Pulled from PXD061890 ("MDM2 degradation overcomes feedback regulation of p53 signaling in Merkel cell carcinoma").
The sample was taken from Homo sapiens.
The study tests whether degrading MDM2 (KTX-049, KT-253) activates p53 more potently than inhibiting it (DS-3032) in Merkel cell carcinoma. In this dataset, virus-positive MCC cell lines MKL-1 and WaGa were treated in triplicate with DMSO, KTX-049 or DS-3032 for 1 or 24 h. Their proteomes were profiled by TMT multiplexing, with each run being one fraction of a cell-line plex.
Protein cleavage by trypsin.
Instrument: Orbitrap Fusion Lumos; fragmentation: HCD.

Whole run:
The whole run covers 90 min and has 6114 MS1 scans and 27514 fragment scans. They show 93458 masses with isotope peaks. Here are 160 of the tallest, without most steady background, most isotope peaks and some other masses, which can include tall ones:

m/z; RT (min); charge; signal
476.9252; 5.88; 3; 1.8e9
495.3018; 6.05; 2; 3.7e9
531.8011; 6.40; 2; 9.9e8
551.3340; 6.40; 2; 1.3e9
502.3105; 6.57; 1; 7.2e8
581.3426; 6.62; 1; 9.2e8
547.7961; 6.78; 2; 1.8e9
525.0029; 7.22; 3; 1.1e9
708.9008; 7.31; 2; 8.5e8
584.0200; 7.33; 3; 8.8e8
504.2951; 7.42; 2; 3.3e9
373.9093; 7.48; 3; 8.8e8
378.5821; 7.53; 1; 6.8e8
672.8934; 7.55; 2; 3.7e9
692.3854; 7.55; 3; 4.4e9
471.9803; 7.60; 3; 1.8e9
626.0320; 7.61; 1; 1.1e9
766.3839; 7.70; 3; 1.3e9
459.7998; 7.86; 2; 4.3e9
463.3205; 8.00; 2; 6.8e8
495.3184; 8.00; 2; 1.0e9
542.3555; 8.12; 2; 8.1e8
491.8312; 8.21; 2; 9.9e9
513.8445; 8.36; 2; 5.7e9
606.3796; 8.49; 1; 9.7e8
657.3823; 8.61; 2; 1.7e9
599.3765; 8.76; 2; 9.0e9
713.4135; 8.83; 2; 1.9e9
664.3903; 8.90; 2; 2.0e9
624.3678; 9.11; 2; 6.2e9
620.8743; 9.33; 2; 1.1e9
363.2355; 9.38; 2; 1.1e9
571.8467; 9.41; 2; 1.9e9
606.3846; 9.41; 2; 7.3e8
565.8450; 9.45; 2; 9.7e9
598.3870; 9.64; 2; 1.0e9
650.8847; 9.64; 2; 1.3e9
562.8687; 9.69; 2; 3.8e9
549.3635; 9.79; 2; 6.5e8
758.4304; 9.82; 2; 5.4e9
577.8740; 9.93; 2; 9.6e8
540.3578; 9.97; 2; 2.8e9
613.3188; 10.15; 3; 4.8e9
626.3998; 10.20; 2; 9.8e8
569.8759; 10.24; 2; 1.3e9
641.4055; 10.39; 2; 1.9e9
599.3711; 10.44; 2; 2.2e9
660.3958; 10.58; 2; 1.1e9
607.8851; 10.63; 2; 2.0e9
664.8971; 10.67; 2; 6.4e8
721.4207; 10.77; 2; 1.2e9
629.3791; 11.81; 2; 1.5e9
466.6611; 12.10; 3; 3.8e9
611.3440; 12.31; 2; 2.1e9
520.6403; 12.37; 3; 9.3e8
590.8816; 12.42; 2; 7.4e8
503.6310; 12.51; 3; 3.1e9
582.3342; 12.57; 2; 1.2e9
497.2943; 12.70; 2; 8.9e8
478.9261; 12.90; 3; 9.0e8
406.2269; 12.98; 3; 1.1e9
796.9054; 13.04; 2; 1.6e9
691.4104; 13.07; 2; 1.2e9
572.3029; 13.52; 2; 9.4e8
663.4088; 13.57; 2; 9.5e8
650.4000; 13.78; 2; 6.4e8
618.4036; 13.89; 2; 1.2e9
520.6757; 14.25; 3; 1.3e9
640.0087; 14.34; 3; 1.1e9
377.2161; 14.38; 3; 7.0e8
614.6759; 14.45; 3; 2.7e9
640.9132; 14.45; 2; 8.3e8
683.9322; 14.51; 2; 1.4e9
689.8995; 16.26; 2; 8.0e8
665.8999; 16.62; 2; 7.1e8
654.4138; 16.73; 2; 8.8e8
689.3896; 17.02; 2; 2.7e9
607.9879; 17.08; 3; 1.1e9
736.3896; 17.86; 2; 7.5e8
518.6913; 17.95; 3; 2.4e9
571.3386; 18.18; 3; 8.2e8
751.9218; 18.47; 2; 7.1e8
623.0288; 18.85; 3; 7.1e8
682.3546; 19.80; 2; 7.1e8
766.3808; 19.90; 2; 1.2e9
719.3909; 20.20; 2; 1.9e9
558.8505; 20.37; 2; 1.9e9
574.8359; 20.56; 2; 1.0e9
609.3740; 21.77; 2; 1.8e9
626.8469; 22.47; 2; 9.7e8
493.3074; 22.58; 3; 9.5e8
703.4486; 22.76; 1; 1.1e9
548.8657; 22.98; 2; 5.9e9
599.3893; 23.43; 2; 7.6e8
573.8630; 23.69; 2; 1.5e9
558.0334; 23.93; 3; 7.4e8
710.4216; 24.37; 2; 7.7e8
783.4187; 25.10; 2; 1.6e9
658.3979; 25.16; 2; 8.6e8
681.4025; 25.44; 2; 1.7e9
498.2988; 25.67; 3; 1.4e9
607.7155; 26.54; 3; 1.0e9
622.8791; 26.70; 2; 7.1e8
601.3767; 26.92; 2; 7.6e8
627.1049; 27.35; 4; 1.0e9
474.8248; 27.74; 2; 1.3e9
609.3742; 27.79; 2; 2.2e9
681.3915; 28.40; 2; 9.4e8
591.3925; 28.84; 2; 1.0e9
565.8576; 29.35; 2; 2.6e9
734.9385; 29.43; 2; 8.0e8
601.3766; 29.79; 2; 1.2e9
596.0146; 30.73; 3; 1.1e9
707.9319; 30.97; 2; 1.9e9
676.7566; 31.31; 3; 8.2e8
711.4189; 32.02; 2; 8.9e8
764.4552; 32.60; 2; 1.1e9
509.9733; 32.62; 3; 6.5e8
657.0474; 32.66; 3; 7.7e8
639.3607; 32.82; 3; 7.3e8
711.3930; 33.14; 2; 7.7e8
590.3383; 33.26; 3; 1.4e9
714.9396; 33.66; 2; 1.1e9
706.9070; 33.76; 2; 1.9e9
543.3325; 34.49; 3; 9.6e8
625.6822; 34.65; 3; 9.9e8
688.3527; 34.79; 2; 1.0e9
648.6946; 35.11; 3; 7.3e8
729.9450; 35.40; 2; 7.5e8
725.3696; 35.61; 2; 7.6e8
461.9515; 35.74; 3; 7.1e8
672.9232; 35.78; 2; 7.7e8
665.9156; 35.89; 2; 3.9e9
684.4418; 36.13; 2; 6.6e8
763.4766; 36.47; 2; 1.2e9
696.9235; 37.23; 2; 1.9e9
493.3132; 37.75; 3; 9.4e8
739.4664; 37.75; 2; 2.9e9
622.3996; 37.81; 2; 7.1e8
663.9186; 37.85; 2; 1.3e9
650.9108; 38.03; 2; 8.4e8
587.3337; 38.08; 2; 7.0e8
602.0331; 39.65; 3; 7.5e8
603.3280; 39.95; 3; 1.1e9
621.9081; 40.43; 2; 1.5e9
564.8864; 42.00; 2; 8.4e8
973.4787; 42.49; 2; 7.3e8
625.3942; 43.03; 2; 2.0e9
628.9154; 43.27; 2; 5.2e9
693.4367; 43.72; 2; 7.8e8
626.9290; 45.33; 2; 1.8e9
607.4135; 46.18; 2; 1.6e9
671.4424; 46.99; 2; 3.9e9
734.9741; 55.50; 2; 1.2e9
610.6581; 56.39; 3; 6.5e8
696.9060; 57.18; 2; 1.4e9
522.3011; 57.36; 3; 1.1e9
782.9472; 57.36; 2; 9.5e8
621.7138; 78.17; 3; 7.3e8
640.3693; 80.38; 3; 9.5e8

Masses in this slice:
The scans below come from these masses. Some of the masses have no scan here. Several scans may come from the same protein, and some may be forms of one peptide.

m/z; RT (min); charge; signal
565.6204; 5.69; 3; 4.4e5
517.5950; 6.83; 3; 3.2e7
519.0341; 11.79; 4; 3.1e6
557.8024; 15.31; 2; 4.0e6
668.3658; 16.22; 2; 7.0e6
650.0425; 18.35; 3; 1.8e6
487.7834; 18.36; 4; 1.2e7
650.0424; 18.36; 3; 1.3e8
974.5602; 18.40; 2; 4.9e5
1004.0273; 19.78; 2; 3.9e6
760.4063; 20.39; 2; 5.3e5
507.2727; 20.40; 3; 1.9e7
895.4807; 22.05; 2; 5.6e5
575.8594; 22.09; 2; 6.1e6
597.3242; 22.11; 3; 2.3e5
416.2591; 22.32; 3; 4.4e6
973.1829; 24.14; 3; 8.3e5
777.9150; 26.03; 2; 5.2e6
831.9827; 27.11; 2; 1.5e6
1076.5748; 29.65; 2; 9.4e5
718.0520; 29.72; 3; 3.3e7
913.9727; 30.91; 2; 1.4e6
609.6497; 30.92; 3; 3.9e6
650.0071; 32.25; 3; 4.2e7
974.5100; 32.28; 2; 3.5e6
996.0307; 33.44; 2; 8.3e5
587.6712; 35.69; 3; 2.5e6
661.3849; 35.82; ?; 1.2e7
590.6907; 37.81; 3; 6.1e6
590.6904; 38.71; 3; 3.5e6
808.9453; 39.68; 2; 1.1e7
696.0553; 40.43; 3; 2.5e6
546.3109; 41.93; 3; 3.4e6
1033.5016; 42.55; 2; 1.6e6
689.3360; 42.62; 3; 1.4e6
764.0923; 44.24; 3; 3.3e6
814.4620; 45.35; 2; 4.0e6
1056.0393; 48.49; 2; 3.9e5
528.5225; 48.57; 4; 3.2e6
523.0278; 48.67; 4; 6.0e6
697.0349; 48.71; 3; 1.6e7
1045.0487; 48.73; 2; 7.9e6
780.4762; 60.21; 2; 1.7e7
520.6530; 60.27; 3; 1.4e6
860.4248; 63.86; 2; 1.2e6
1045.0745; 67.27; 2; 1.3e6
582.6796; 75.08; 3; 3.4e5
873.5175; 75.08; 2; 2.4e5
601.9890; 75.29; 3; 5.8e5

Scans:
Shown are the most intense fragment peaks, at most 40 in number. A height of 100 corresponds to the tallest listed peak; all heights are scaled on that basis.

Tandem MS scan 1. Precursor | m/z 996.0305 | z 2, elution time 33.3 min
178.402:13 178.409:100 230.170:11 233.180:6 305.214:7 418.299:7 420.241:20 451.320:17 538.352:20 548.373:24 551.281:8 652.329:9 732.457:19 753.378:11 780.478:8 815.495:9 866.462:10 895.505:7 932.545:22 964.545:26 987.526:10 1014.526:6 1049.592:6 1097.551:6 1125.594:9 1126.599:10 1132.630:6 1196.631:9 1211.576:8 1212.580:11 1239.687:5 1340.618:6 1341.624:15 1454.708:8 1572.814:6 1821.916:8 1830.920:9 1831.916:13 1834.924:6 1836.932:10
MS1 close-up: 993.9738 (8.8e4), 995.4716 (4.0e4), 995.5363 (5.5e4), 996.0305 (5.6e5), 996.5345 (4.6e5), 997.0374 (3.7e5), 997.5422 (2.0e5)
Best hit: (+304.21)-DMTTITEDEISK(+304.21)
Estimated confidence: secure, 99%
Fragment assignments:
538.352,y2
420.241,b1
451.320,y1
753.378,b4
1212.580,b8 M+1
866.462,b5
1126.599,y7 M+1
1125.594,y7
652.329,b3
780.478,y4
551.281,b2
1211.576,b8
305.214,intact tag
895.505,y5
1340.618,b9

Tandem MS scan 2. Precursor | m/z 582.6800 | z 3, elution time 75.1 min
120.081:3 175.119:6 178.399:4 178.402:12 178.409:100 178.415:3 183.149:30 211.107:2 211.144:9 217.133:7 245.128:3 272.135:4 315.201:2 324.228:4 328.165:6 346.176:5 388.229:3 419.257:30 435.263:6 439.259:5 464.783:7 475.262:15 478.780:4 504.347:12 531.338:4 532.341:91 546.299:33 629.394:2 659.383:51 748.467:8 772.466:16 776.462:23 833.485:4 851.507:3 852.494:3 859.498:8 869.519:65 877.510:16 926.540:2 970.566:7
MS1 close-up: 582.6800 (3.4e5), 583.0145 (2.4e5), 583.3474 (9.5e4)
Best hit: (+304.21)-NLPFTPILASVNR
Estimated confidence: secure, 99%
Fragment assignments:
532.341,b2
869.519,y8
659.383,y6
546.299,y5
419.257,b1
183.149,internal LP-CO
776.462,b4
772.466,y7
877.510,b5
475.262,y4
504.347,a2
211.144,internal LP
748.467,a4
859.498,b5-H2O
217.133,internal PF-CO
970.566,y9
175.119,y1
328.165,internal PFT-H2O
435.263,y8²⁺
346.176,internal PFT
324.228,internal PIL
272.135,y2-NH3
852.494,y8-NH3
851.507,y8-H2O
120.081,Imm-F
388.229,y3
245.128,internal PF
629.394,b3

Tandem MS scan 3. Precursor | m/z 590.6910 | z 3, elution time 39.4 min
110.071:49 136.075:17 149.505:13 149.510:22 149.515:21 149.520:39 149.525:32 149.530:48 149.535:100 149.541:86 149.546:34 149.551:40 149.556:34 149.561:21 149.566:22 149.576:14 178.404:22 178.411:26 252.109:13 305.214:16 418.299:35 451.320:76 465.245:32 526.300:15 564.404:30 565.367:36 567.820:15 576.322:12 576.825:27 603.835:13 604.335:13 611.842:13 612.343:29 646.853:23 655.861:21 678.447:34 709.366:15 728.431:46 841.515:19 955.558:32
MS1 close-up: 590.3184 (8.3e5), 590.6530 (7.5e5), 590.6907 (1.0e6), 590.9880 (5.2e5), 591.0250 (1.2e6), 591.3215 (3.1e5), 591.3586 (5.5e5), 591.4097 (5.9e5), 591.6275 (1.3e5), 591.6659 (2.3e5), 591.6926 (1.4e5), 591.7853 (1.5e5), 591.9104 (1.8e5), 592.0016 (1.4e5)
Best hit: (+304.21)-IFYINHNIK(+304.21)
Estimated confidence: secure, 99%
Fragment assignments:
451.320,y1
110.071,Imm-H
728.431,b3
565.367,b2
418.299,b1
678.447,y3
955.558,b5
564.404,y2
841.515,b4
136.075,Imm-Y
305.214,intact tag
604.335,b7²⁺ M+1
603.835,b7²⁺

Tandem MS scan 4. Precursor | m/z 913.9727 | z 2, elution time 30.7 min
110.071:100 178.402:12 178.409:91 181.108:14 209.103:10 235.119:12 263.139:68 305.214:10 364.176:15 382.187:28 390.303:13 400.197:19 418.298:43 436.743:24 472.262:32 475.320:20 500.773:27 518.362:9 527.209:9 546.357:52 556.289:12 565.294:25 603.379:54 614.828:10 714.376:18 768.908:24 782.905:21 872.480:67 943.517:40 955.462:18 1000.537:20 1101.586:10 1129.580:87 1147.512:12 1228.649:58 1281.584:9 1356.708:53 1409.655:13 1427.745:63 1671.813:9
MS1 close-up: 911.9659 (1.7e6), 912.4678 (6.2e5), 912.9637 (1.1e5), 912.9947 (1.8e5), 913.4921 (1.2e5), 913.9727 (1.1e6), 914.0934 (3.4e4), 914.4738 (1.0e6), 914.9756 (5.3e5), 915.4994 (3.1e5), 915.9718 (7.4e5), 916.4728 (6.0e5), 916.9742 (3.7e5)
Best hit: (+304.21)-LGAGPGDAGEVQAHPF
Estimated confidence: secure, 99%
Fragment assignments:
110.071,Imm-H
1129.580,b10
263.139,y2
872.480,b7
1427.745,b13
1228.649,b11
603.379,b4
1356.708,b12
546.357,b3
418.298,b1
943.517,b8
382.187,y3-H2O
782.905,b14²⁺
1000.537,b9
475.320,b2
400.197,y3
955.462,y9
181.108,internal AH-CO
1409.655,y15
390.303,a1
235.119,internal HP
209.103,internal AH
1101.586,a10
305.214,intact tag
527.209,internal PGDAGE
1281.584,y13
518.362,a3

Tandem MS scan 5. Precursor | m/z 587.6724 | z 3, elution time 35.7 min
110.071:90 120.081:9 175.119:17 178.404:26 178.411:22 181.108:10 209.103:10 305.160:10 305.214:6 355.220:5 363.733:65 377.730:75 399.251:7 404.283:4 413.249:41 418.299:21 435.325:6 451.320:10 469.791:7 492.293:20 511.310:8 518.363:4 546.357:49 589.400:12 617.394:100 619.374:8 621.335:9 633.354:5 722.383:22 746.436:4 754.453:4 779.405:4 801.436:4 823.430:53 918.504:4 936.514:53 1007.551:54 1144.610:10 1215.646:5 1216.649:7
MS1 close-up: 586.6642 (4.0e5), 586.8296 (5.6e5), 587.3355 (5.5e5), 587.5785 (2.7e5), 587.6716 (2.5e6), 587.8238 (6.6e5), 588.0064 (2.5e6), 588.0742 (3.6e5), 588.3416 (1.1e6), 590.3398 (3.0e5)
Best hit: (+304.21)-LQAHALTTEGIFR
Estimated confidence: secure, 99%
Fragment assignments:
617.394,b3
110.071,Imm-H
377.730,b4²⁺
1007.551,y9
823.430,y7
936.514,y8
546.357,b2
413.249,b5²⁺
722.383,y6
418.299,b1
492.293,y4
175.119,y1
589.400,a3
181.108,internal AH-CO
209.103,internal AH
1144.610,y10
305.160,y2-NH3
120.081,Imm-F
621.335,y5
511.310,b7-H2O²⁺
469.791,b6²⁺
1216.649,y11 M+1
305.214,intact tag
1215.646,y11
754.453,b4
518.363,a2
918.504,y8-H2O

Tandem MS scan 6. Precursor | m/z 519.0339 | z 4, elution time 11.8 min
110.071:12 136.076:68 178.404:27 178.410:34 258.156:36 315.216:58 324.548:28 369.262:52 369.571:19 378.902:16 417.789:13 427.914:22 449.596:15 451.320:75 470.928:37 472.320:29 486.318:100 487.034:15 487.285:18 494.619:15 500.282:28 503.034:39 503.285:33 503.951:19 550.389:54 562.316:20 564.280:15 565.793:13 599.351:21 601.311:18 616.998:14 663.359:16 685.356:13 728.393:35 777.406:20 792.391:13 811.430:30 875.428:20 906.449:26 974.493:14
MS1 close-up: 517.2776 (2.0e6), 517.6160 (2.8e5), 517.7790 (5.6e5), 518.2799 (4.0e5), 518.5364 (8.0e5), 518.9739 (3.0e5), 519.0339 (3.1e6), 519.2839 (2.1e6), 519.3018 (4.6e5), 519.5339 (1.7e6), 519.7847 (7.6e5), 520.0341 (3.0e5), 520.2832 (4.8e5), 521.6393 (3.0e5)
Best hit: (+304.21)-K(+304.21)PHYM(+15.99)EVLEM(+15.99)R
Estimated confidence: secure, 99%
Fragment assignments:
486.318,b3²⁺
136.076,Imm-Y
369.262,b1²⁺
503.034,precursor-CH4SO⁴⁺
470.928,b6³⁺
258.156,y2-CH4SO
728.393,y6-CH4SO
503.285,precursor-CH4SO⁴⁺ M+1
500.282,y4-CH4SO
324.548,b3³⁺
427.914,b5³⁺
599.351,y5-CH4SO
875.428,y7-CH4SO
503.951,b7³⁺
378.902,b4³⁺
564.280,y4
792.391,y6
417.789,b2²⁺
110.071,Imm-H

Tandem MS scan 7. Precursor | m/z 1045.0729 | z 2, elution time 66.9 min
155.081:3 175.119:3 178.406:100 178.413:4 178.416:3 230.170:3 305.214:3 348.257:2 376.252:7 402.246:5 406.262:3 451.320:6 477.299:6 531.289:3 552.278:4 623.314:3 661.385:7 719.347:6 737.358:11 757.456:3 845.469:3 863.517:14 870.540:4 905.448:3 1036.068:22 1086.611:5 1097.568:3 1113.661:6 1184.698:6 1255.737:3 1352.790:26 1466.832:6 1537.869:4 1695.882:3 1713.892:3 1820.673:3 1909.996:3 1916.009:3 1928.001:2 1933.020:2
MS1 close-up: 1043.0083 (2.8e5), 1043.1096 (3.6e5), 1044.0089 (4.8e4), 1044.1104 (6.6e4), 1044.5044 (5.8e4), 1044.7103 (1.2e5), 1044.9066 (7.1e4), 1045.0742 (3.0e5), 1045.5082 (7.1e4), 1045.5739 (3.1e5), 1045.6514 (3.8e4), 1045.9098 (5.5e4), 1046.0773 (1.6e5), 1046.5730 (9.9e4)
Best hit: no peptide assigned

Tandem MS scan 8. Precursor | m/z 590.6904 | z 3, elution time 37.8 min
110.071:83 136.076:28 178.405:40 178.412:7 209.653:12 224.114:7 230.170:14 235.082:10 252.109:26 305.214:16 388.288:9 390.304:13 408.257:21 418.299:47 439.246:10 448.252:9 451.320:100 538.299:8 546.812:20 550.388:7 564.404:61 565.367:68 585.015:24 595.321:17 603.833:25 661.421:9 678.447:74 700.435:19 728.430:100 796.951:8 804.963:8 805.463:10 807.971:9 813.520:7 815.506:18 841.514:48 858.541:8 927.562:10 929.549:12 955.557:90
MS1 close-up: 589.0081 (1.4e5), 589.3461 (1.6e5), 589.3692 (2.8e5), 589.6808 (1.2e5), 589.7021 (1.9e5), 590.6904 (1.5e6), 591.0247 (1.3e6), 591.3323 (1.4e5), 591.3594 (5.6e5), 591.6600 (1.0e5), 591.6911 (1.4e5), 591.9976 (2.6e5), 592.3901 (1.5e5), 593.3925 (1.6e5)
The same precursor as scan 3, but 2 min earlier. Recurring here: that scan's b2, b3, b4, b5, b7²⁺, y1, y2 and y3.
Best hit: (+304.21)-IFYINHNIK(+304.21)
Estimated confidence: secure, 99%
Fragment assignments:
451.320,y1
728.430,b3
955.557,b5
110.071,Imm-H
678.447,y3
565.367,b2
564.404,y2
841.514,b4
418.299,b1
136.076,Imm-Y
252.109,internal NH
603.833,b7²⁺
585.015,precursor-NH3³⁺
408.257,y4²⁺
546.812,b6²⁺
700.435,a3
815.506,y4
595.321,b7-NH3²⁺
305.214,intact tag
390.304,a1
929.549,y5
927.562,a5
661.421,y3-NH3
538.299,b6-NH3²⁺
224.114,internal NH-CO
813.520,a4

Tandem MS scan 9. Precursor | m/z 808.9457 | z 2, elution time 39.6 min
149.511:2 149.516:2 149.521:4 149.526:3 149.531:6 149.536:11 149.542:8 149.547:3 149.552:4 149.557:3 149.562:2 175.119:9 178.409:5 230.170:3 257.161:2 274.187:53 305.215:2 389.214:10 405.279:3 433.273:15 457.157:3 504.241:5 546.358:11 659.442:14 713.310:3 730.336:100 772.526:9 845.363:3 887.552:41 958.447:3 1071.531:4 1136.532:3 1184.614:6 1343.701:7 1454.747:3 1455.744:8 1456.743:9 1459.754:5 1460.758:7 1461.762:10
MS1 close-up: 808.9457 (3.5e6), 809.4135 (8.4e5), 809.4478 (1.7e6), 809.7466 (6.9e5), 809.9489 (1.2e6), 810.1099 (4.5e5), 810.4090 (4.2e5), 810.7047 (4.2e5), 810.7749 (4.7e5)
Best hit: (+304.21)-QLLIDPEDDVR
Estimated confidence: secure, 99%
Fragment assignments:
730.336,y6
274.187,y2
887.552,b5
433.273,b1
659.442,b3
546.358,b2
389.214,y3
772.526,b4
175.119,y1
1343.701,b9
1184.614,y10
504.241,y4
1071.531,y9
457.157,internal DPED
845.363,y7
713.310,y6-NH3
405.279,a1
958.447,y8
305.215,intact tag
257.161,y2-NH3

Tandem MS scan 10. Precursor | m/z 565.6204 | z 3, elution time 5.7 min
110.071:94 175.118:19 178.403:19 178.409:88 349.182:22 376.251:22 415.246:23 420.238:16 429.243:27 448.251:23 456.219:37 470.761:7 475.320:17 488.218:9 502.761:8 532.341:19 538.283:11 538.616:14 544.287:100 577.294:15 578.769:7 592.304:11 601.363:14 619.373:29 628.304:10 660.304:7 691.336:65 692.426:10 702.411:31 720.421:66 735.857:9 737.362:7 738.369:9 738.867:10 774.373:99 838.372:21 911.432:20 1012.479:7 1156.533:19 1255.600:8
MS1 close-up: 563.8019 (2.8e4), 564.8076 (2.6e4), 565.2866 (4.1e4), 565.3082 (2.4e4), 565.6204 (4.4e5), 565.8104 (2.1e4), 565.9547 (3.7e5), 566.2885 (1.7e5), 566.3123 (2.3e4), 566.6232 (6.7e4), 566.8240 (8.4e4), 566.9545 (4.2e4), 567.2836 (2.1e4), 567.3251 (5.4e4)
Best hit: (+304.21)-AVGSTHM(+15.99)NEVSSR
Estimated confidence: secure, 99%
Fragment assignments:
544.287,precursor-CH4SO³⁺
774.373,y7-CH4SO
110.071,Imm-H
720.421,b5
691.336,y6
456.219,y8-CH4SO²⁺
702.411,b5-H2O
619.373,b4
429.243,b6²⁺
448.251,y4
349.182,y3
376.251,b1
838.372,y7
911.432,y8-CH4SO
1156.533,y11-CH4SO
532.341,b3
175.118,y1
475.320,b2
420.238,b6-H2O²⁺
577.294,y5
601.363,b4-H2O
692.426,a5
628.304,y12-CH4SO²⁺
488.218,y8²⁺
502.761,b7²⁺
1255.600,y12-CH4SO
660.304,y12²⁺
1012.479,y9-CH4SO

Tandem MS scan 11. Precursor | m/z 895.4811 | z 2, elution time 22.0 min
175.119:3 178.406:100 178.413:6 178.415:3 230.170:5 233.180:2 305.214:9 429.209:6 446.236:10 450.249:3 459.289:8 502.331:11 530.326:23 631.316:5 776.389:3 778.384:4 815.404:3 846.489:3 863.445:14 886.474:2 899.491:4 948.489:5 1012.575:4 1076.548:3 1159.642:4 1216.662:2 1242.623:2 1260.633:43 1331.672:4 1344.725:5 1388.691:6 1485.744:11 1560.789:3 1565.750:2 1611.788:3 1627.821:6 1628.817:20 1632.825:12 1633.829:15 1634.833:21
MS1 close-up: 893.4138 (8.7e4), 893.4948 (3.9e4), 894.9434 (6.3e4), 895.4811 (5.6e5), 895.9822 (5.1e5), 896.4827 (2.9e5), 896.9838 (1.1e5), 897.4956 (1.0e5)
Best hit: (+304.21)-PGAPSQGLFGQPSSR
Estimated confidence: secure, 99%
Fragment assignments:
1260.633,y12
530.326,b3
502.331,a3
446.236,y4
305.214,intact tag
459.289,b2
429.209,y4-NH3
1388.691,y14
1344.725,b11
948.489,y9
631.316,y6
899.491,b7
778.384,y7
1331.672,y13
1012.575,b8
1159.642,b9
175.119,y1
1076.548,y10
886.474,precursor-H2O²⁺
1242.623,y12-H2O
1216.662,b10

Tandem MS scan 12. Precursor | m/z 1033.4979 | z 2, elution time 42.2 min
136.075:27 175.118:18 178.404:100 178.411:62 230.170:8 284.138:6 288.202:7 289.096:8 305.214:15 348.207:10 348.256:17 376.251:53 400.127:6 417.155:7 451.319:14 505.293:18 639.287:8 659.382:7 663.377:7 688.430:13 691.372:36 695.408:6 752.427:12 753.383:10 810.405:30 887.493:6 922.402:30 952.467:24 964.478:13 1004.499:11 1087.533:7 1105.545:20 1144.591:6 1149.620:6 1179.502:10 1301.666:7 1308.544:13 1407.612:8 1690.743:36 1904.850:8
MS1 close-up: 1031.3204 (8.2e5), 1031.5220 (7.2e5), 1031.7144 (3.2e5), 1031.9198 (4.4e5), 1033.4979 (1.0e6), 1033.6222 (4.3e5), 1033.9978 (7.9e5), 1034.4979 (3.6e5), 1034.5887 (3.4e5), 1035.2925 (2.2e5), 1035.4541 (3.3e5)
Best hit: (+304.21)-APWVEQEGPEYWDR
Estimated confidence: secure, 99%
Fragment assignments:
376.251,b1
1690.743,y13
922.402,y7
136.075,Imm-Y
175.118,y1
348.256,a1
305.214,intact tag
1308.544,y10
1179.502,y9
1407.612,y11
639.287,y4
659.382,b3
1144.591,b7
887.493,b5

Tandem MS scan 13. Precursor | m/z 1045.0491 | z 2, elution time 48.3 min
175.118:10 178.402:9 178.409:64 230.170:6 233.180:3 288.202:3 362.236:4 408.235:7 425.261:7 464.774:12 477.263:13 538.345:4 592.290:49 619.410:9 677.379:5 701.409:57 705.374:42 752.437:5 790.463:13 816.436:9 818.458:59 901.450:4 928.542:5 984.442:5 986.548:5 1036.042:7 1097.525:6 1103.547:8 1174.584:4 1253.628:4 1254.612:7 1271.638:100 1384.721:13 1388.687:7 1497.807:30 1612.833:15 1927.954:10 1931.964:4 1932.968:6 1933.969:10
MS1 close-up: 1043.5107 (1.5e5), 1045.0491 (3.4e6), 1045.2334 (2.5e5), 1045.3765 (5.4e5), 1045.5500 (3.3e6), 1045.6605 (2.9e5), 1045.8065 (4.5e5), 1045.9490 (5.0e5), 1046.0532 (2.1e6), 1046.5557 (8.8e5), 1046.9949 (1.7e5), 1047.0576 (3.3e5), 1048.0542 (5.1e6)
Best hit: (+304.21)-GDDLLPAGTEDYIHIR
Estimated confidence: secure, 99%
Fragment assignments:
1271.638,y11
818.458,b5
701.409,y5
592.290,b3
705.374,b4
1497.807,y13
1612.833,y14
1384.721,y12
790.463,a5
477.263,b2
175.118,y1
816.436,y6
1103.547,y9
1388.687,b11
1036.042,precursor-H2O²⁺
1254.612,y11-NH3
425.261,y3
408.235,y3-NH3
986.548,b7
677.379,a4
901.450,b14²⁺
1253.628,y11-H2O
362.236,b1
538.345,y4
1174.584,y10
288.202,y2

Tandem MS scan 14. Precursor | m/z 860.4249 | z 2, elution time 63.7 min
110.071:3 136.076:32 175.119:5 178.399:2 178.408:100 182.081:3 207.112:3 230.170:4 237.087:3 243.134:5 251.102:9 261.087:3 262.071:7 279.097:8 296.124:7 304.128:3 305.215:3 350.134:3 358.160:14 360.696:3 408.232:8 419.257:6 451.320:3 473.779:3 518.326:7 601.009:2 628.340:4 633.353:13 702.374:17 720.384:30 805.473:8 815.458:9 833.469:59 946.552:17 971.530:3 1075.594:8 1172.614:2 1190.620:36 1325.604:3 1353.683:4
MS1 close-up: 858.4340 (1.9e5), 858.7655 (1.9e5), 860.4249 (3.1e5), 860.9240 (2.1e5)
Best hit: (+304.21)-NVDSILEDYANY
Estimated confidence: secure, 99%
Fragment assignments:
833.469,b5
1190.620,b8
136.076,Imm-Y
720.384,b4
946.552,b6
702.374,b4-H2O
358.160,internal LED
633.353,b3
815.458,b5-H2O
1075.594,b7
805.473,a5
279.097,y2-NH3
518.326,b2
296.124,y2
419.257,b1
243.134,internal LE
1353.683,b9
350.134,y3-NH3
305.215,intact tag
182.081,y1
1172.614,b8-H2O

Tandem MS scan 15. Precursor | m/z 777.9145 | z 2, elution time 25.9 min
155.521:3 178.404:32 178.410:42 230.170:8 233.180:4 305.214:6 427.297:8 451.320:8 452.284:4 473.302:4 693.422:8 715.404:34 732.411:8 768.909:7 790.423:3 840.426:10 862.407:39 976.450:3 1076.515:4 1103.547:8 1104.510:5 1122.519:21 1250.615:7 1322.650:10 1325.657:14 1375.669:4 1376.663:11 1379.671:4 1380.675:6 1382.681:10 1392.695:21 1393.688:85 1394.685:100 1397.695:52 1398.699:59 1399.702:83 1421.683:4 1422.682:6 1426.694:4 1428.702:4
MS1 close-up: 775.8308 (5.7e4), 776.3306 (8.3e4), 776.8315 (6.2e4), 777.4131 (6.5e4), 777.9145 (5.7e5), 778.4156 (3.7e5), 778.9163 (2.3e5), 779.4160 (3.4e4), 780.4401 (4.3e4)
Best hit: (+304.21)-FC(+57.02)LDNGAK(+304.21) + a sodium ion in place of a proton (+21.982 Da) (site open)
Estimated confidence: uncertain, 40%
Other candidates: something unlisted, uncertain, 60%
Fragment assignments:
862.407,b4
693.422,y4
451.320,y1
1103.547,y7
768.909,precursor-H2O²⁺
305.214,intact tag
1104.510,b7
1076.515,a7
452.284,b1
976.450,b5

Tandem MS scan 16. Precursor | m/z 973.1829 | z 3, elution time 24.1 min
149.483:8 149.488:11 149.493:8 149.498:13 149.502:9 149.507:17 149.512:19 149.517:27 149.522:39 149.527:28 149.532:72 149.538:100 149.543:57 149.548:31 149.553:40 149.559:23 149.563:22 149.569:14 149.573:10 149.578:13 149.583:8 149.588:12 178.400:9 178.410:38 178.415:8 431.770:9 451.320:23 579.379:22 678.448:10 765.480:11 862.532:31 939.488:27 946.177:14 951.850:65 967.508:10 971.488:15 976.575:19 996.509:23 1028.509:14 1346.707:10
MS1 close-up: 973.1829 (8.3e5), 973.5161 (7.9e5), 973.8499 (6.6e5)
Best hit: (+304.21)-M(+15.99)TSQRPVSSTGINFDNPSVQK(+304.21)
Estimated confidence: probable, 90%
Fragment assignments:
951.850,precursor-CH4SO³⁺
862.532,y5
451.320,y1
579.379,y2
976.575,y6
971.488,b15²⁺
1028.509,b16²⁺
765.480,y4
967.508,precursor-NH3³⁺
678.448,y3
431.770,y5²⁺

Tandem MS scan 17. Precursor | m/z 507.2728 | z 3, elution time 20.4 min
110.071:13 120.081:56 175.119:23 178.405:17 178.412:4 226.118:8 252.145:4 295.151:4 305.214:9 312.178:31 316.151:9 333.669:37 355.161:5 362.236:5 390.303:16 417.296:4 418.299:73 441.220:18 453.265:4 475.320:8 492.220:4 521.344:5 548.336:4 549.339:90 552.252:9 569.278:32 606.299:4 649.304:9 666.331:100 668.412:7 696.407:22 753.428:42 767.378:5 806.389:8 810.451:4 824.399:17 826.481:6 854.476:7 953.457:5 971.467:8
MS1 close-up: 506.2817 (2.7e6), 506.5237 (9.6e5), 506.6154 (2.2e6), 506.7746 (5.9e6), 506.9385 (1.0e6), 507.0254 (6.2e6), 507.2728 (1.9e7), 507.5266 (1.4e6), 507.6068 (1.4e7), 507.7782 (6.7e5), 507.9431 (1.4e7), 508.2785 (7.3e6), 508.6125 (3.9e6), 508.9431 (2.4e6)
Best hit: (+304.21)-IMFGTPQEHR
Estimated confidence: secure, 99%
Fragment assignments:
666.331,y5
549.339,b2
418.299,b1
120.081,Imm-F
753.428,b4
333.669,y5²⁺
569.278,y4
312.178,y2
175.119,y1
696.407,b3
441.220,y3
824.399,y7
390.303,a1
110.071,Imm-H
305.214,intact tag
649.304,y5-NH3
552.252,y4-NH3
971.467,y8
806.389,y7-H2O
226.118,internal PQ
668.412,a3
854.476,b5
826.481,a5
953.457,y8-H2O
521.344,a2
767.378,y6
355.161,internal PQE
295.151,y2-NH3
492.220,internal PQEH

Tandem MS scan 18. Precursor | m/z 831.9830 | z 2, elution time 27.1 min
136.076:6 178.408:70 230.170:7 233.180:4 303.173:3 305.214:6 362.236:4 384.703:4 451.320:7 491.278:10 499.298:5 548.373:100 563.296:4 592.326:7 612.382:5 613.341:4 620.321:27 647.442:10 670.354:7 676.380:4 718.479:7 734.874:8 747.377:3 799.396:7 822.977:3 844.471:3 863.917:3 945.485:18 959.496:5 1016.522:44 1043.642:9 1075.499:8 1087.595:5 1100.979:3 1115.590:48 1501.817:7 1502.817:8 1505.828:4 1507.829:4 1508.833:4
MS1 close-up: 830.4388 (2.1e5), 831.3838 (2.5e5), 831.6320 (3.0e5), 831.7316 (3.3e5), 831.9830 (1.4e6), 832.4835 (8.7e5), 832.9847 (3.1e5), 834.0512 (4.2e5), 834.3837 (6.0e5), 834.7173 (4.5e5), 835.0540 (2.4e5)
Best hit: (+304.21)-GEEPDIAVPK(+304.21)
Estimated confidence: secure, 99%
Fragment assignments:
548.373,y2
1115.590,b8
1016.522,b7
620.321,b3
945.485,b6
491.278,b2
647.442,y3
1043.642,y7
451.320,y1
592.326,a3
718.479,y4
305.214,intact tag
1087.595,a8
362.236,b1
822.977,precursor-H2O²⁺

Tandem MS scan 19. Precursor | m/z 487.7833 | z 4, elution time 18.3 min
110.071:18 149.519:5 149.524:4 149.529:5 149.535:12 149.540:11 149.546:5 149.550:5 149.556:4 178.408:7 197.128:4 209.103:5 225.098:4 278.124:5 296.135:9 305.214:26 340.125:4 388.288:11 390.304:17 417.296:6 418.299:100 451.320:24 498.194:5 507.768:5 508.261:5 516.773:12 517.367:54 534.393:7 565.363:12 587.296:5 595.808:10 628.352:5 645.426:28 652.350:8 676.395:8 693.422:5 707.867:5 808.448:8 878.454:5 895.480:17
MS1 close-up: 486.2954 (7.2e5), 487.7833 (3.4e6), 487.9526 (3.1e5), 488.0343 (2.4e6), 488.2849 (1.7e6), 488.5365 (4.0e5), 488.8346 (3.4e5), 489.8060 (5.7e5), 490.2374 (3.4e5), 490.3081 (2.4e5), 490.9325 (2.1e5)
Best hit: (+304.21)-LVQISAHSDQNK(+304.21)
Estimated confidence: secure, 99%
Fragment assignments:
418.299,b1
517.367,b2
645.426,b3
305.214,intact tag
451.320,y1
110.071,Imm-H
390.304,a1
895.480,y5
516.773,y6²⁺
565.363,y2
595.808,y8²⁺
296.135,internal SAH
676.395,y3-NH3
808.448,y4
652.350,y9²⁺
707.867,y10-NH3²⁺
693.422,y3
209.103,internal AH
587.296,y8-NH3²⁺
878.454,y5-NH3
508.261,y6-NH3²⁺
628.352,b9²⁺
278.124,internal SAH-H2O
507.768,y6-H2O²⁺
225.098,internal HS
340.125,internal HSD

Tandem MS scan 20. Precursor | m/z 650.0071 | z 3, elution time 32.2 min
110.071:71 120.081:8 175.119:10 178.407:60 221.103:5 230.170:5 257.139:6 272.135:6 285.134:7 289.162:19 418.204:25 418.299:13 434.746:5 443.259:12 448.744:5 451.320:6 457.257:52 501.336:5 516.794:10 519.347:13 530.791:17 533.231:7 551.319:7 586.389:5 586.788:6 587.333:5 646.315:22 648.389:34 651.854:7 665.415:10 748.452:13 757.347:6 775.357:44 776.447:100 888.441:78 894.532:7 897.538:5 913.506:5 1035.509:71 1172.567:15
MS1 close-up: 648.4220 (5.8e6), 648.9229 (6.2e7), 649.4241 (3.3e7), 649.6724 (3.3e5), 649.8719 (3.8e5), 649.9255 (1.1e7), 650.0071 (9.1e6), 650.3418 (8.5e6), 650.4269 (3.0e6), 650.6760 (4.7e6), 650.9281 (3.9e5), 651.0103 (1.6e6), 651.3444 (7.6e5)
Best hit: (+304.21)-LTEQHFIELDENR
Estimated confidence: secure, 99%
Fragment assignments:
776.447,b4
888.441,y7
1035.509,y8
110.071,Imm-H
457.257,b5²⁺
775.357,y6
648.389,b3
418.204,y3
646.315,y5
289.162,y2
530.791,b6²⁺
1172.567,y9
418.299,b1
519.347,b2
748.452,a4
175.119,y1
120.081,Imm-F
285.134,internal HF
533.231,y4
651.854,b8²⁺
757.347,y6-H2O
257.139,internal HF-CO
272.135,y2-NH3
586.788,y9²⁺
501.336,b2-H2O
913.506,b5
448.744,b5-NH3²⁺
587.333,b7²⁺

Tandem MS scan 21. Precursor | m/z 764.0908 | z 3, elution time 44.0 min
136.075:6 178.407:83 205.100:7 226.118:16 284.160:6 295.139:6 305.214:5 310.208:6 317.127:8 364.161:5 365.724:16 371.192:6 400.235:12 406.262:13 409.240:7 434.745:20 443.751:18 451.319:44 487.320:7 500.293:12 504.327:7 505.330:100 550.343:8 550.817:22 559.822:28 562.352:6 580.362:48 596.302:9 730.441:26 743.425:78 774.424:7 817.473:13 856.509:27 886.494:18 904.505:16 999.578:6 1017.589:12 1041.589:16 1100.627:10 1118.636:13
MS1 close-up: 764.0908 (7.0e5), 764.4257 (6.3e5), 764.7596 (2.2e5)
Best hit: (+304.21)-TVPQSSLTMGQLYEK(+304.21)
Estimated confidence: secure, 99%
Fragment assignments:
505.330,b2
743.425,y3
580.362,y2
451.319,y1
856.509,y4
730.441,b4
886.494,b6-H2O
1041.589,y6
226.118,internal PQ
904.505,b6
817.473,b5
406.262,b1
1118.636,b8
1017.589,b7
1100.627,b8-H2O
317.127,internal MGQ
487.320,b2-H2O
562.352,y2-H2O
136.075,Imm-Y
999.578,b7-H2O
305.214,intact tag

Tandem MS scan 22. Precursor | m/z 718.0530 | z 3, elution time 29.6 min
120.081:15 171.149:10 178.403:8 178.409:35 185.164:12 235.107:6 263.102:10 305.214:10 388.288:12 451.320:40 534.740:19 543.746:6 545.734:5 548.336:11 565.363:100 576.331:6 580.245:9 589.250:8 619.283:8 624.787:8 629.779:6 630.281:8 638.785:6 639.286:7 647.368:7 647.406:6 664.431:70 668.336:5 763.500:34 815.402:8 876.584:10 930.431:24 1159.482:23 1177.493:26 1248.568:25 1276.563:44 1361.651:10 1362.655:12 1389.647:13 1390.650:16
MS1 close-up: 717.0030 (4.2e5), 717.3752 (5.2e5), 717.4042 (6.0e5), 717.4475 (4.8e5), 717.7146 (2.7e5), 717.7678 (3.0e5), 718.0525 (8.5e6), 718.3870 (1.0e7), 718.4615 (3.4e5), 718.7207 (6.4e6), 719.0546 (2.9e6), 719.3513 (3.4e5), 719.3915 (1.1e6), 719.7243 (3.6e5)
Best hit: FDAERPVDC(+57.02)SVIVVNK(+304.21)
Estimated confidence: secure, 99%
Fragment assignments:
565.363,y2
664.431,y3
1276.563,b11
451.320,y1
763.500,y4
1177.493,b10
1248.568,a11
930.431,b8
1159.482,b10-H2O
1390.650,b12 M+1
120.081,Imm-F
1389.647,b12
1362.655,a12 M+1
548.336,y2-NH3
305.214,intact tag
263.102,b2
876.584,y5
1361.651,a12
580.245,b10-H2O²⁺
619.283,b5
815.402,b7
589.250,b10²⁺
630.281,b11-H2O²⁺ M+1
639.286,b11²⁺ M+1
629.779,b11-H2O²⁺
235.107,a2
647.406,y3-NH3
638.785,b11²⁺
545.734,b9²⁺

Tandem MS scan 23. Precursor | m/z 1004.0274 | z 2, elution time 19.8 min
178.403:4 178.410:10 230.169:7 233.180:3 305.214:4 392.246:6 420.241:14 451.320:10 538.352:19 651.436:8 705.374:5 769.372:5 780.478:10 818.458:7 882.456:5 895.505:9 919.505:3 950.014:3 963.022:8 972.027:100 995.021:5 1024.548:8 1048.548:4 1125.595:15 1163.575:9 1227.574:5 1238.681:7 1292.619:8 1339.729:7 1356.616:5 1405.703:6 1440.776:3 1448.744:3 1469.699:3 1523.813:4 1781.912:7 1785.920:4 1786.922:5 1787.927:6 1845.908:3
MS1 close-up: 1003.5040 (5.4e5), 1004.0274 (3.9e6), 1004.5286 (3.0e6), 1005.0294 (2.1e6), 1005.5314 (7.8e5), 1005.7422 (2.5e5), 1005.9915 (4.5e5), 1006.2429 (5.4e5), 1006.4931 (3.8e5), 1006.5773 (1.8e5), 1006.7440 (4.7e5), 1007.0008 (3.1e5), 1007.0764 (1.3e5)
Relative to scan 1, the neutral mass is about 15.99 Da heavier. Shared peaks include scan 1's b1, y1, y2, y4, y5 and y7. Shifted by that mass: scan 1's b4 to 769.372, b5 to 882.456, b8 to 1227.574, b9 to 1356.616.
Best hit: (+304.21)-DM(+15.99)TTITEDEISK(+304.21)
Estimated confidence: secure, 99%
Fragment assignments:
972.027,precursor-CH4SO²⁺
538.352,y2
1125.595,y7
420.241,b1
780.478,y4
451.320,y1
1163.575,b8-CH4SO
895.505,y5
1292.619,b9-CH4SO
651.436,y3
1024.548,y6
1339.729,y9
818.458,b5-CH4SO
1238.681,y8
392.246,a1
1405.703,b10-CH4SO
705.374,b4-CH4SO
882.456,b5
1227.574,b8
769.372,b4
995.021,precursor-H2O²⁺
1356.616,b9
1523.813,y11-CH4SO
305.214,intact tag
1048.548,b7-CH4SO
1469.699,b10
919.505,b6-CH4SO
1440.776,y10

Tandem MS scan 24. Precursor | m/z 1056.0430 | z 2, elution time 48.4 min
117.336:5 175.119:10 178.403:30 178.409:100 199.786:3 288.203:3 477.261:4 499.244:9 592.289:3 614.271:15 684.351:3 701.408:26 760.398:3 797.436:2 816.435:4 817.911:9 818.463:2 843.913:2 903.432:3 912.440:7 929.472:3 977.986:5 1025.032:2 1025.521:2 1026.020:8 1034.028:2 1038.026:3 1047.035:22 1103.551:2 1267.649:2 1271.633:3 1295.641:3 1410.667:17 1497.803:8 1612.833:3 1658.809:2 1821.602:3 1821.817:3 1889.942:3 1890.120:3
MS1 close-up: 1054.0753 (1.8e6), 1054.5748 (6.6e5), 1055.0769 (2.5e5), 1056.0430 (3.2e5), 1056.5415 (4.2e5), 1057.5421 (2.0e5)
Relative to scan 13, this peptide measures about 21.99 Da heavier. Shared peaks include scan 13's y1, y2, y5, y6, y9, y11, y13 and y14. Moved by the same mass, divided by the ion's charge: scan 13's b2 to 499.244, b3 to 614.271, b11 to 1410.667, b14²⁺ to 912.440.
Best hit: (+304.21)-GDDLLPAGTEDYIHIR + a sodium ion in place of a proton (+21.982 Da) (site open)
Estimated confidence: probable, 90%
Fragment assignments:
701.408,y5
1047.035,precursor-H2O²⁺
1410.667,b11
614.271,b3
175.119,y1
499.244,b2
1497.803,y13
912.440,b14²⁺
816.435,y6
1295.641,b10
684.351,y12-NH3²⁺
1612.833,y14
288.203,y2
1271.633,y11
903.432,b14-H2O²⁺
1103.551,y9
1267.649,a10

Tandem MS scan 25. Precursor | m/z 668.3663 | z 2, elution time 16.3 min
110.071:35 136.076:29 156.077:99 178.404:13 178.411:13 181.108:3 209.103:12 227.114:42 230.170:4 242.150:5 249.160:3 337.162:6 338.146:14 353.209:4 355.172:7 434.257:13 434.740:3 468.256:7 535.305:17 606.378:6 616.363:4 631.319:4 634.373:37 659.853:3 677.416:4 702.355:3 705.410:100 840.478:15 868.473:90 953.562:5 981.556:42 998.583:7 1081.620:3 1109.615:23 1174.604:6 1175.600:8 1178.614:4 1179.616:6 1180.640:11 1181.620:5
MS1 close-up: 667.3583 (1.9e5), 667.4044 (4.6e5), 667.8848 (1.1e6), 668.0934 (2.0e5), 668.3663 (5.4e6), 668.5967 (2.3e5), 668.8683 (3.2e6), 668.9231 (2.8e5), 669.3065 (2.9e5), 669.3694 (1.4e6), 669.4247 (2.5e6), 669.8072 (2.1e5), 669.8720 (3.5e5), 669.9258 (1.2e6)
Best hit: (+304.21)-ETVAYLQAH
Estimated confidence: secure, 99%
Fragment assignments:
705.410,b4
156.077,y1
868.473,b5
227.114,y2
981.556,b6
634.373,b3
110.071,Imm-H
136.076,Imm-Y
1109.615,b7
535.305,b2
840.478,a5
338.146,y3-NH3
434.257,b1
209.103,y2-H2O
355.172,y3
468.256,y4
606.378,a3
337.162,y3-H2O
953.562,a6
242.150,internal LQ
677.416,a4
631.319,y5
616.363,b3-H2O
1081.620,a7
702.355,y6
659.853,precursor-NH3²⁺

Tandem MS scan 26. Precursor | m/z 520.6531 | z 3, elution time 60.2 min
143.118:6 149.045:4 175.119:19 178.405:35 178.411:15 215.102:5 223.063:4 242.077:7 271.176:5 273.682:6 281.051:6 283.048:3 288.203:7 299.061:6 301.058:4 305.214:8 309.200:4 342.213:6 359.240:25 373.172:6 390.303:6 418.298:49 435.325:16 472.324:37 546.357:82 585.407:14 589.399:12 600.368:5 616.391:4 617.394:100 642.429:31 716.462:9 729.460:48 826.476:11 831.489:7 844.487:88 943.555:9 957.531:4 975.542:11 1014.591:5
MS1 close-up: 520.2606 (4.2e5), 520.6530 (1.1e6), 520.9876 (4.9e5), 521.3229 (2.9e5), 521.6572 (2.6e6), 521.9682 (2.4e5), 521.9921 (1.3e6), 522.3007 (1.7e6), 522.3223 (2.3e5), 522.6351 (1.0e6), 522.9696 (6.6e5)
Best hit: (+304.21)-LQAVDSGLIALR
Estimated confidence: secure, 99%
Fragment assignments:
617.394,b3
844.487,y8
546.357,b2
418.298,b1
729.460,y7
472.324,y4
642.429,y6
359.240,y3
175.119,y1
585.407,y5
589.399,a3
826.476,y8-H2O
975.542,b7
943.555,y9
716.462,b4
305.214,intact tag
288.203,y2
831.489,b5
342.213,y3-NH3
390.303,a1
373.172,internal AVDS
600.368,b3-NH3
1014.591,y10
271.176,y2-NH3
215.102,internal VD
957.531,b7-H2O

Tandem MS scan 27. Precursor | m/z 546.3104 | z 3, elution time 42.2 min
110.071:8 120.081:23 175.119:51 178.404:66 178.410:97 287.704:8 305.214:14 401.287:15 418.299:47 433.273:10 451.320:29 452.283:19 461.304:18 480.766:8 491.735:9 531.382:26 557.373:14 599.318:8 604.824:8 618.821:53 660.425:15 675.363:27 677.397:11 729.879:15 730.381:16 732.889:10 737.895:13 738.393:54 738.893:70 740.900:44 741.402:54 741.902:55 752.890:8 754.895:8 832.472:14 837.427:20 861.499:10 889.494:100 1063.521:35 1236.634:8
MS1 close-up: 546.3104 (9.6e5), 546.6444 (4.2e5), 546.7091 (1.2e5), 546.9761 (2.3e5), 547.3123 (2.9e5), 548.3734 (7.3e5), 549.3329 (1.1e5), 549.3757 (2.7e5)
Best hit: (+304.21)-IRPEC(+57.02)FELLR
Estimated confidence: secure, 99%
Fragment assignments:
618.821,b7²⁺
175.119,y1
418.299,b1
1063.521,y8
675.363,b8²⁺
120.081,Imm-F
837.427,y6
401.287,y3
557.373,b2-NH3
305.214,intact tag
677.397,y5
287.704,b2²⁺
1236.634,b7
480.766,b5²⁺

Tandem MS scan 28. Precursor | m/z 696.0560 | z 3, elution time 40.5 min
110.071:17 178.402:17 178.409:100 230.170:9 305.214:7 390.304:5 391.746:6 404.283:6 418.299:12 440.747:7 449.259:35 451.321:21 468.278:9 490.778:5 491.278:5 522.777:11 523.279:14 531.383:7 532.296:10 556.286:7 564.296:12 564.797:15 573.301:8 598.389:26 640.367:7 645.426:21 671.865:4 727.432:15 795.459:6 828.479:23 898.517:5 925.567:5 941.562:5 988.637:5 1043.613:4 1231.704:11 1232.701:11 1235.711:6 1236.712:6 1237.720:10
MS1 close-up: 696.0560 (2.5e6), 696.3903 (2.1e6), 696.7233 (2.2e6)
Best hit: (+304.21)-ILNHDM(+15.99)TLTEFK(+304.21)
Estimated confidence: secure, 99%
Fragment assignments:
449.259,b5²⁺
598.389,y2
828.479,y4
451.321,y1
645.426,b3
110.071,Imm-H
727.432,y3
564.797,b7-H2O²⁺ M+1
523.279,b6²⁺ M+1
564.296,b7-H2O²⁺
418.299,b1
522.777,b6²⁺
573.301,b7²⁺
440.747,b5-NH3²⁺
305.214,intact tag
531.383,b2
391.746,b4²⁺
941.562,y5
390.304,a1

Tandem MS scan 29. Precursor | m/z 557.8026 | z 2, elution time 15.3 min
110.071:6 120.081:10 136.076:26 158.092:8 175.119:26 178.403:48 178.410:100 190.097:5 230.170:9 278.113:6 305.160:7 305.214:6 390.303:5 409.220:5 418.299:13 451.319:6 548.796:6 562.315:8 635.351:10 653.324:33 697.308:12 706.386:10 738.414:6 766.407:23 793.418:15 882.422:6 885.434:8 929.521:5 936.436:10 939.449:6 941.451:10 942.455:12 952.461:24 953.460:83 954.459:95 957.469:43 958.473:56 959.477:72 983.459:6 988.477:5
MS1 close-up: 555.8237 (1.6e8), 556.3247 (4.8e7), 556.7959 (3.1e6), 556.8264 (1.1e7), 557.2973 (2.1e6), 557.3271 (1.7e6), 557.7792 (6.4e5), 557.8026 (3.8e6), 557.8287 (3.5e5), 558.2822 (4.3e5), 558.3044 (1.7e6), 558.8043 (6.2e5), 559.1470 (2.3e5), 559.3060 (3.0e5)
Best hit: (+304.21)-LC(+57.02)GASFR
Estimated confidence: probable, 90%
Fragment assignments:
175.119,y1
793.418,b5
418.299,b1
697.308,y6
706.386,b4
120.081,Imm-F
635.351,b3
158.092,y1-NH3
305.160,y2-NH3
305.214,intact tag
548.796,precursor-H2O²⁺
409.220,y3
390.303,a1

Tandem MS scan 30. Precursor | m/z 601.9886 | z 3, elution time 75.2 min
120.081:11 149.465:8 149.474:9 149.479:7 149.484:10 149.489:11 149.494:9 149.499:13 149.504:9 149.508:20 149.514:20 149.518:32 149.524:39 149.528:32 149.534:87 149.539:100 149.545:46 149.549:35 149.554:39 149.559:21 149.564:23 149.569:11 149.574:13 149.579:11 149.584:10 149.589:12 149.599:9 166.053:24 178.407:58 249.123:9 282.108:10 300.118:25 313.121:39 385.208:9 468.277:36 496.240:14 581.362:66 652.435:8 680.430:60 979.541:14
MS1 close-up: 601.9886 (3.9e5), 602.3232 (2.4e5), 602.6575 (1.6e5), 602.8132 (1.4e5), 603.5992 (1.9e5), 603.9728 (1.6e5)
Best hit: (+304.21)-YLVPSDITVAQFM(+15.99)
Estimated confidence: secure, 99%
Fragment assignments:
581.362,b2
680.430,b3
313.121,y2
468.277,b1
300.118,internal PSD
166.053,y1
979.541,b6
120.081,Imm-F
282.108,internal PSD-H2O
249.123,y2-CH4SO
652.435,a3

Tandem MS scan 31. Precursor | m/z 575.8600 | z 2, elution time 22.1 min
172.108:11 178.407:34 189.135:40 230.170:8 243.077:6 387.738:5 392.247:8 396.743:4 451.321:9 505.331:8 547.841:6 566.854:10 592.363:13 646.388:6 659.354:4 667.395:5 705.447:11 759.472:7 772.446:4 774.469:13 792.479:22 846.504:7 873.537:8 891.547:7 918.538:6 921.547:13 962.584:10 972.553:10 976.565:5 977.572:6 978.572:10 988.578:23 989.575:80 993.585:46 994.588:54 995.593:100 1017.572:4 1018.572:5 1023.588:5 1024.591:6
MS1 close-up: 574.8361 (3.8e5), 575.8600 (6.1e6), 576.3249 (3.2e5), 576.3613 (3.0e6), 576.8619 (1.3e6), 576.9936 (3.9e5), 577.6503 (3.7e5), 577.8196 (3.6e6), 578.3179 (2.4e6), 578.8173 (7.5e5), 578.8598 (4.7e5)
Best hit: (+304.21)-SLSLLASR
Estimated confidence: favoured, 70%
Other candidates: (+304.21)-SILSLTGR, outside chance, 15%
Fragment assignments (top candidate):
592.363,b3
705.447,b4
566.854,precursor-H2O²⁺
392.247,b1
505.331,b2
759.472,y7
646.388,y6

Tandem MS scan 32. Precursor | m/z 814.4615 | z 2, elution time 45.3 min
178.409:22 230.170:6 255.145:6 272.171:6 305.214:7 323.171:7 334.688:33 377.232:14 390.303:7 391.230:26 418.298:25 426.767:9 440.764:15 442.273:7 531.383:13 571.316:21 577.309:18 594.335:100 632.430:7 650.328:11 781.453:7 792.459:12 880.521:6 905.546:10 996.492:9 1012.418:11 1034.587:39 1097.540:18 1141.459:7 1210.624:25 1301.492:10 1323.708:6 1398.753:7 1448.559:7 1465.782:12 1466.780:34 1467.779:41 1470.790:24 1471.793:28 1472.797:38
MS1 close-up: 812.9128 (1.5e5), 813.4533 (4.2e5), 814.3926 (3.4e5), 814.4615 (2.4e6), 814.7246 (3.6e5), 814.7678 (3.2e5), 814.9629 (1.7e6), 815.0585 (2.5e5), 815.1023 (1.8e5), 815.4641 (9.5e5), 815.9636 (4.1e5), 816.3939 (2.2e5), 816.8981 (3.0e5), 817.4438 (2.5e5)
Best hit: (+304.21)-LLTC(+57.02)IEPPQPR
Estimated confidence: secure, 99%
Fragment assignments:
594.335,y5
1034.587,b6
1210.624,y10
418.298,b1
577.309,y5-NH3
1097.540,y9
531.383,b2
792.459,b4
905.546,b5
996.492,y8
323.171,internal PPQ
632.430,b3
305.214,intact tag
390.303,a1
255.145,y2-NH3
272.171,y2

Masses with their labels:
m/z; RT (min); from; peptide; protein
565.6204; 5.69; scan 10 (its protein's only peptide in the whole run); (+304.21)-AVGSTHM(+15.99)NEVSSR; KIF3C (rests on one peptide)
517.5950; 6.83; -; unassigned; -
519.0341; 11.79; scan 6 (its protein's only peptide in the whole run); (+304.21)-K(+304.21)PHYM(+15.99)EVLEM(+15.99)R; POLR2M (rests on one peptide)
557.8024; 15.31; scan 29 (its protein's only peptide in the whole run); (+304.21)-LC(+57.02)GASFR; E4F1 (rests on one peptide)
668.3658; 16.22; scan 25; (+304.21)-ETVAYLQAH; ARHGAP1
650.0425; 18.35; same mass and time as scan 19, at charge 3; (+304.21)-LVQISAHSDQNK(+304.21); ARHGAP1
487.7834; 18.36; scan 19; (+304.21)-LVQISAHSDQNK(+304.21); ARHGAP1
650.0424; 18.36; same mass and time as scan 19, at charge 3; (+304.21)-LVQISAHSDQNK(+304.21); ARHGAP1
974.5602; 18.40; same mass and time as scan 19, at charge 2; (+304.21)-LVQISAHSDQNK(+304.21); ARHGAP1
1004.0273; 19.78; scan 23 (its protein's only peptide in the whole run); (+304.21)-DM(+15.99)TTITEDEISK(+304.21); CACTIN (rests on one peptide)
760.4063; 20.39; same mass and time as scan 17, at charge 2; (+304.21)-IMFGTPQEHR; NCOA5
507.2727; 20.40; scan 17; (+304.21)-IMFGTPQEHR; NCOA5
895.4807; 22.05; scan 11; (+304.21)-PGAPSQGLFGQPSSR; NCOA5
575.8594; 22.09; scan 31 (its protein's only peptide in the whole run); (+304.21)-SLSLLASR (uncertain); KIAA0825, if the peptide is right (rests on one peptide)
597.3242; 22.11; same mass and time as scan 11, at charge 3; (+304.21)-PGAPSQGLFGQPSSR; NCOA5
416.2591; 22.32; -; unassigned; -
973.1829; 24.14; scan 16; (+304.21)-M(+15.99)TSQRPVSSTGINFDNPSVQK(+304.21); NCOA5
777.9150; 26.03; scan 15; (+304.21)-FC(+57.02)LDNGAK(+304.21) with a sodium ion in place of a proton (+21.982 Da); the site is not settled (only a guess); PGK1, if the peptide is right
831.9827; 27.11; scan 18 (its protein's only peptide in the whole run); (+304.21)-GEEPDIAVPK(+304.21); CCDC137 (rests on one peptide)
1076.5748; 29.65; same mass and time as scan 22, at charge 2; FDAERPVDC(+57.02)SVIVVNK(+304.21); NCOA5
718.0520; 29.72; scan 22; FDAERPVDC(+57.02)SVIVVNK(+304.21); NCOA5
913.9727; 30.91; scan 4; (+304.21)-LGAGPGDAGEVQAHPF; RPS6KB1
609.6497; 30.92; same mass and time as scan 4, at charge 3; (+304.21)-LGAGPGDAGEVQAHPF; RPS6KB1
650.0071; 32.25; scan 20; (+304.21)-LTEQHFIELDENR; SMC5
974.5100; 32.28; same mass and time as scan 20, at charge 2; (+304.21)-LTEQHFIELDENR; SMC5
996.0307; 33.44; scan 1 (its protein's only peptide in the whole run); (+304.21)-DMTTITEDEISK(+304.21); CACTIN (rests on one peptide)
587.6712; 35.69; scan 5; (+304.21)-LQAHALTTEGIFR; ARHGAP1
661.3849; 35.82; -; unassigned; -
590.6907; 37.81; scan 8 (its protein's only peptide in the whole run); (+304.21)-IFYINHNIK(+304.21); NEDD4 (or a close relative) (rests on one peptide)
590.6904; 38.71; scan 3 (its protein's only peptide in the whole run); (+304.21)-IFYINHNIK(+304.21); NEDD4 (or a close relative) (rests on one peptide)
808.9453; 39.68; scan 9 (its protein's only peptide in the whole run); (+304.21)-QLLIDPEDDVR; CDH2 (or a close relative) (rests on one peptide)
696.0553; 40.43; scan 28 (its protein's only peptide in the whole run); (+304.21)-ILNHDM(+15.99)TLTEFK(+304.21); COX15 (rests on one peptide)
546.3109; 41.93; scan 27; (+304.21)-IRPEC(+57.02)FELLR; RPS6KB1
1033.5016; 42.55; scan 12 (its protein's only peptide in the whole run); (+304.21)-APWVEQEGPEYWDR; HLA-C (rests on one peptide)
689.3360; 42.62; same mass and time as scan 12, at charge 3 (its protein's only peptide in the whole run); (+304.21)-APWVEQEGPEYWDR; HLA-C (rests on one peptide)
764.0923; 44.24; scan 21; (+304.21)-TVPQSSLTMGQLYEK(+304.21); GABARAPL2
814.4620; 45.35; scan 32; (+304.21)-LLTC(+57.02)IEPPQPR; PPP6R3
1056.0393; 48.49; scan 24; (+304.21)-GDDLLPAGTEDYIHIR with a sodium ion in place of a proton (+21.982 Da); the site is not settled; EIF1 (or a close relative)
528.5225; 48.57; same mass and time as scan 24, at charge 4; (+304.21)-GDDLLPAGTEDYIHIR + a sodium ion in place of a proton (+21.982 Da) (site open); EIF1 (or a close relative)
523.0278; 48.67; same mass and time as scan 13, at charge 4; (+304.21)-GDDLLPAGTEDYIHIR; EIF1 (or a close relative)
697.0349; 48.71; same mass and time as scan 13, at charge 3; (+304.21)-GDDLLPAGTEDYIHIR; EIF1 (or a close relative)
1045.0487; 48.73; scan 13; (+304.21)-GDDLLPAGTEDYIHIR; EIF1 (or a close relative)
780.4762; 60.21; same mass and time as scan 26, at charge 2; (+304.21)-LQAVDSGLIALR; SMC5
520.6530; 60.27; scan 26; (+304.21)-LQAVDSGLIALR; SMC5
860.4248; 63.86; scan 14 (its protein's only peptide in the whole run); (+304.21)-NVDSILEDYANY; MORF4L1 (rests on one peptide)
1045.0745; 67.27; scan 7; unassigned; -
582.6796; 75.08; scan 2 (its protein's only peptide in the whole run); (+304.21)-NLPFTPILASVNR; SLC44A1 (rests on one peptide)
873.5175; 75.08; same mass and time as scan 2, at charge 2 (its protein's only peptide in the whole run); (+304.21)-NLPFTPILASVNR; SLC44A1 (rests on one peptide)
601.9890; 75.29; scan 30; (+304.21)-YLVPSDITVAQFM(+15.99); GABARAPL2

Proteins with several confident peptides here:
- Scans 4 and 27: 2 peptides of Ribosomal protein S6 kinase beta-1 (RPS6KB1, P23443). These scans cover residues 86-95 and 336-351 of its 525 residues.
- Scans 5, 19 and 25: 3 peptides of Rho GTPase-activating protein 1 (ARHGAP1, Q07960). These scans cover residues 265-282 and 375-386 of its 439 residues.
- Scans 11, 16, 17 and 22: 4 peptides of Nuclear receptor coactivator 5 (NCOA5, Q9HCD5). These scans cover residues 192-207, 270-279, 501-515 and 522-542 of its 579 residues.
- Scans 20 and 26: 2 peptides of Structural maintenance of chromosomes protein 5 (SMC5, Q8IY18). These scans cover residues 666-677 and 797-809 of its 1101 residues.
- Scans 21 and 30: 2 peptides of Gamma-aminobutyric acid receptor-associated protein-like 2 (GABARAPL2, P60520). These scans cover residues 49-61 and 83-97 of its 117 residues.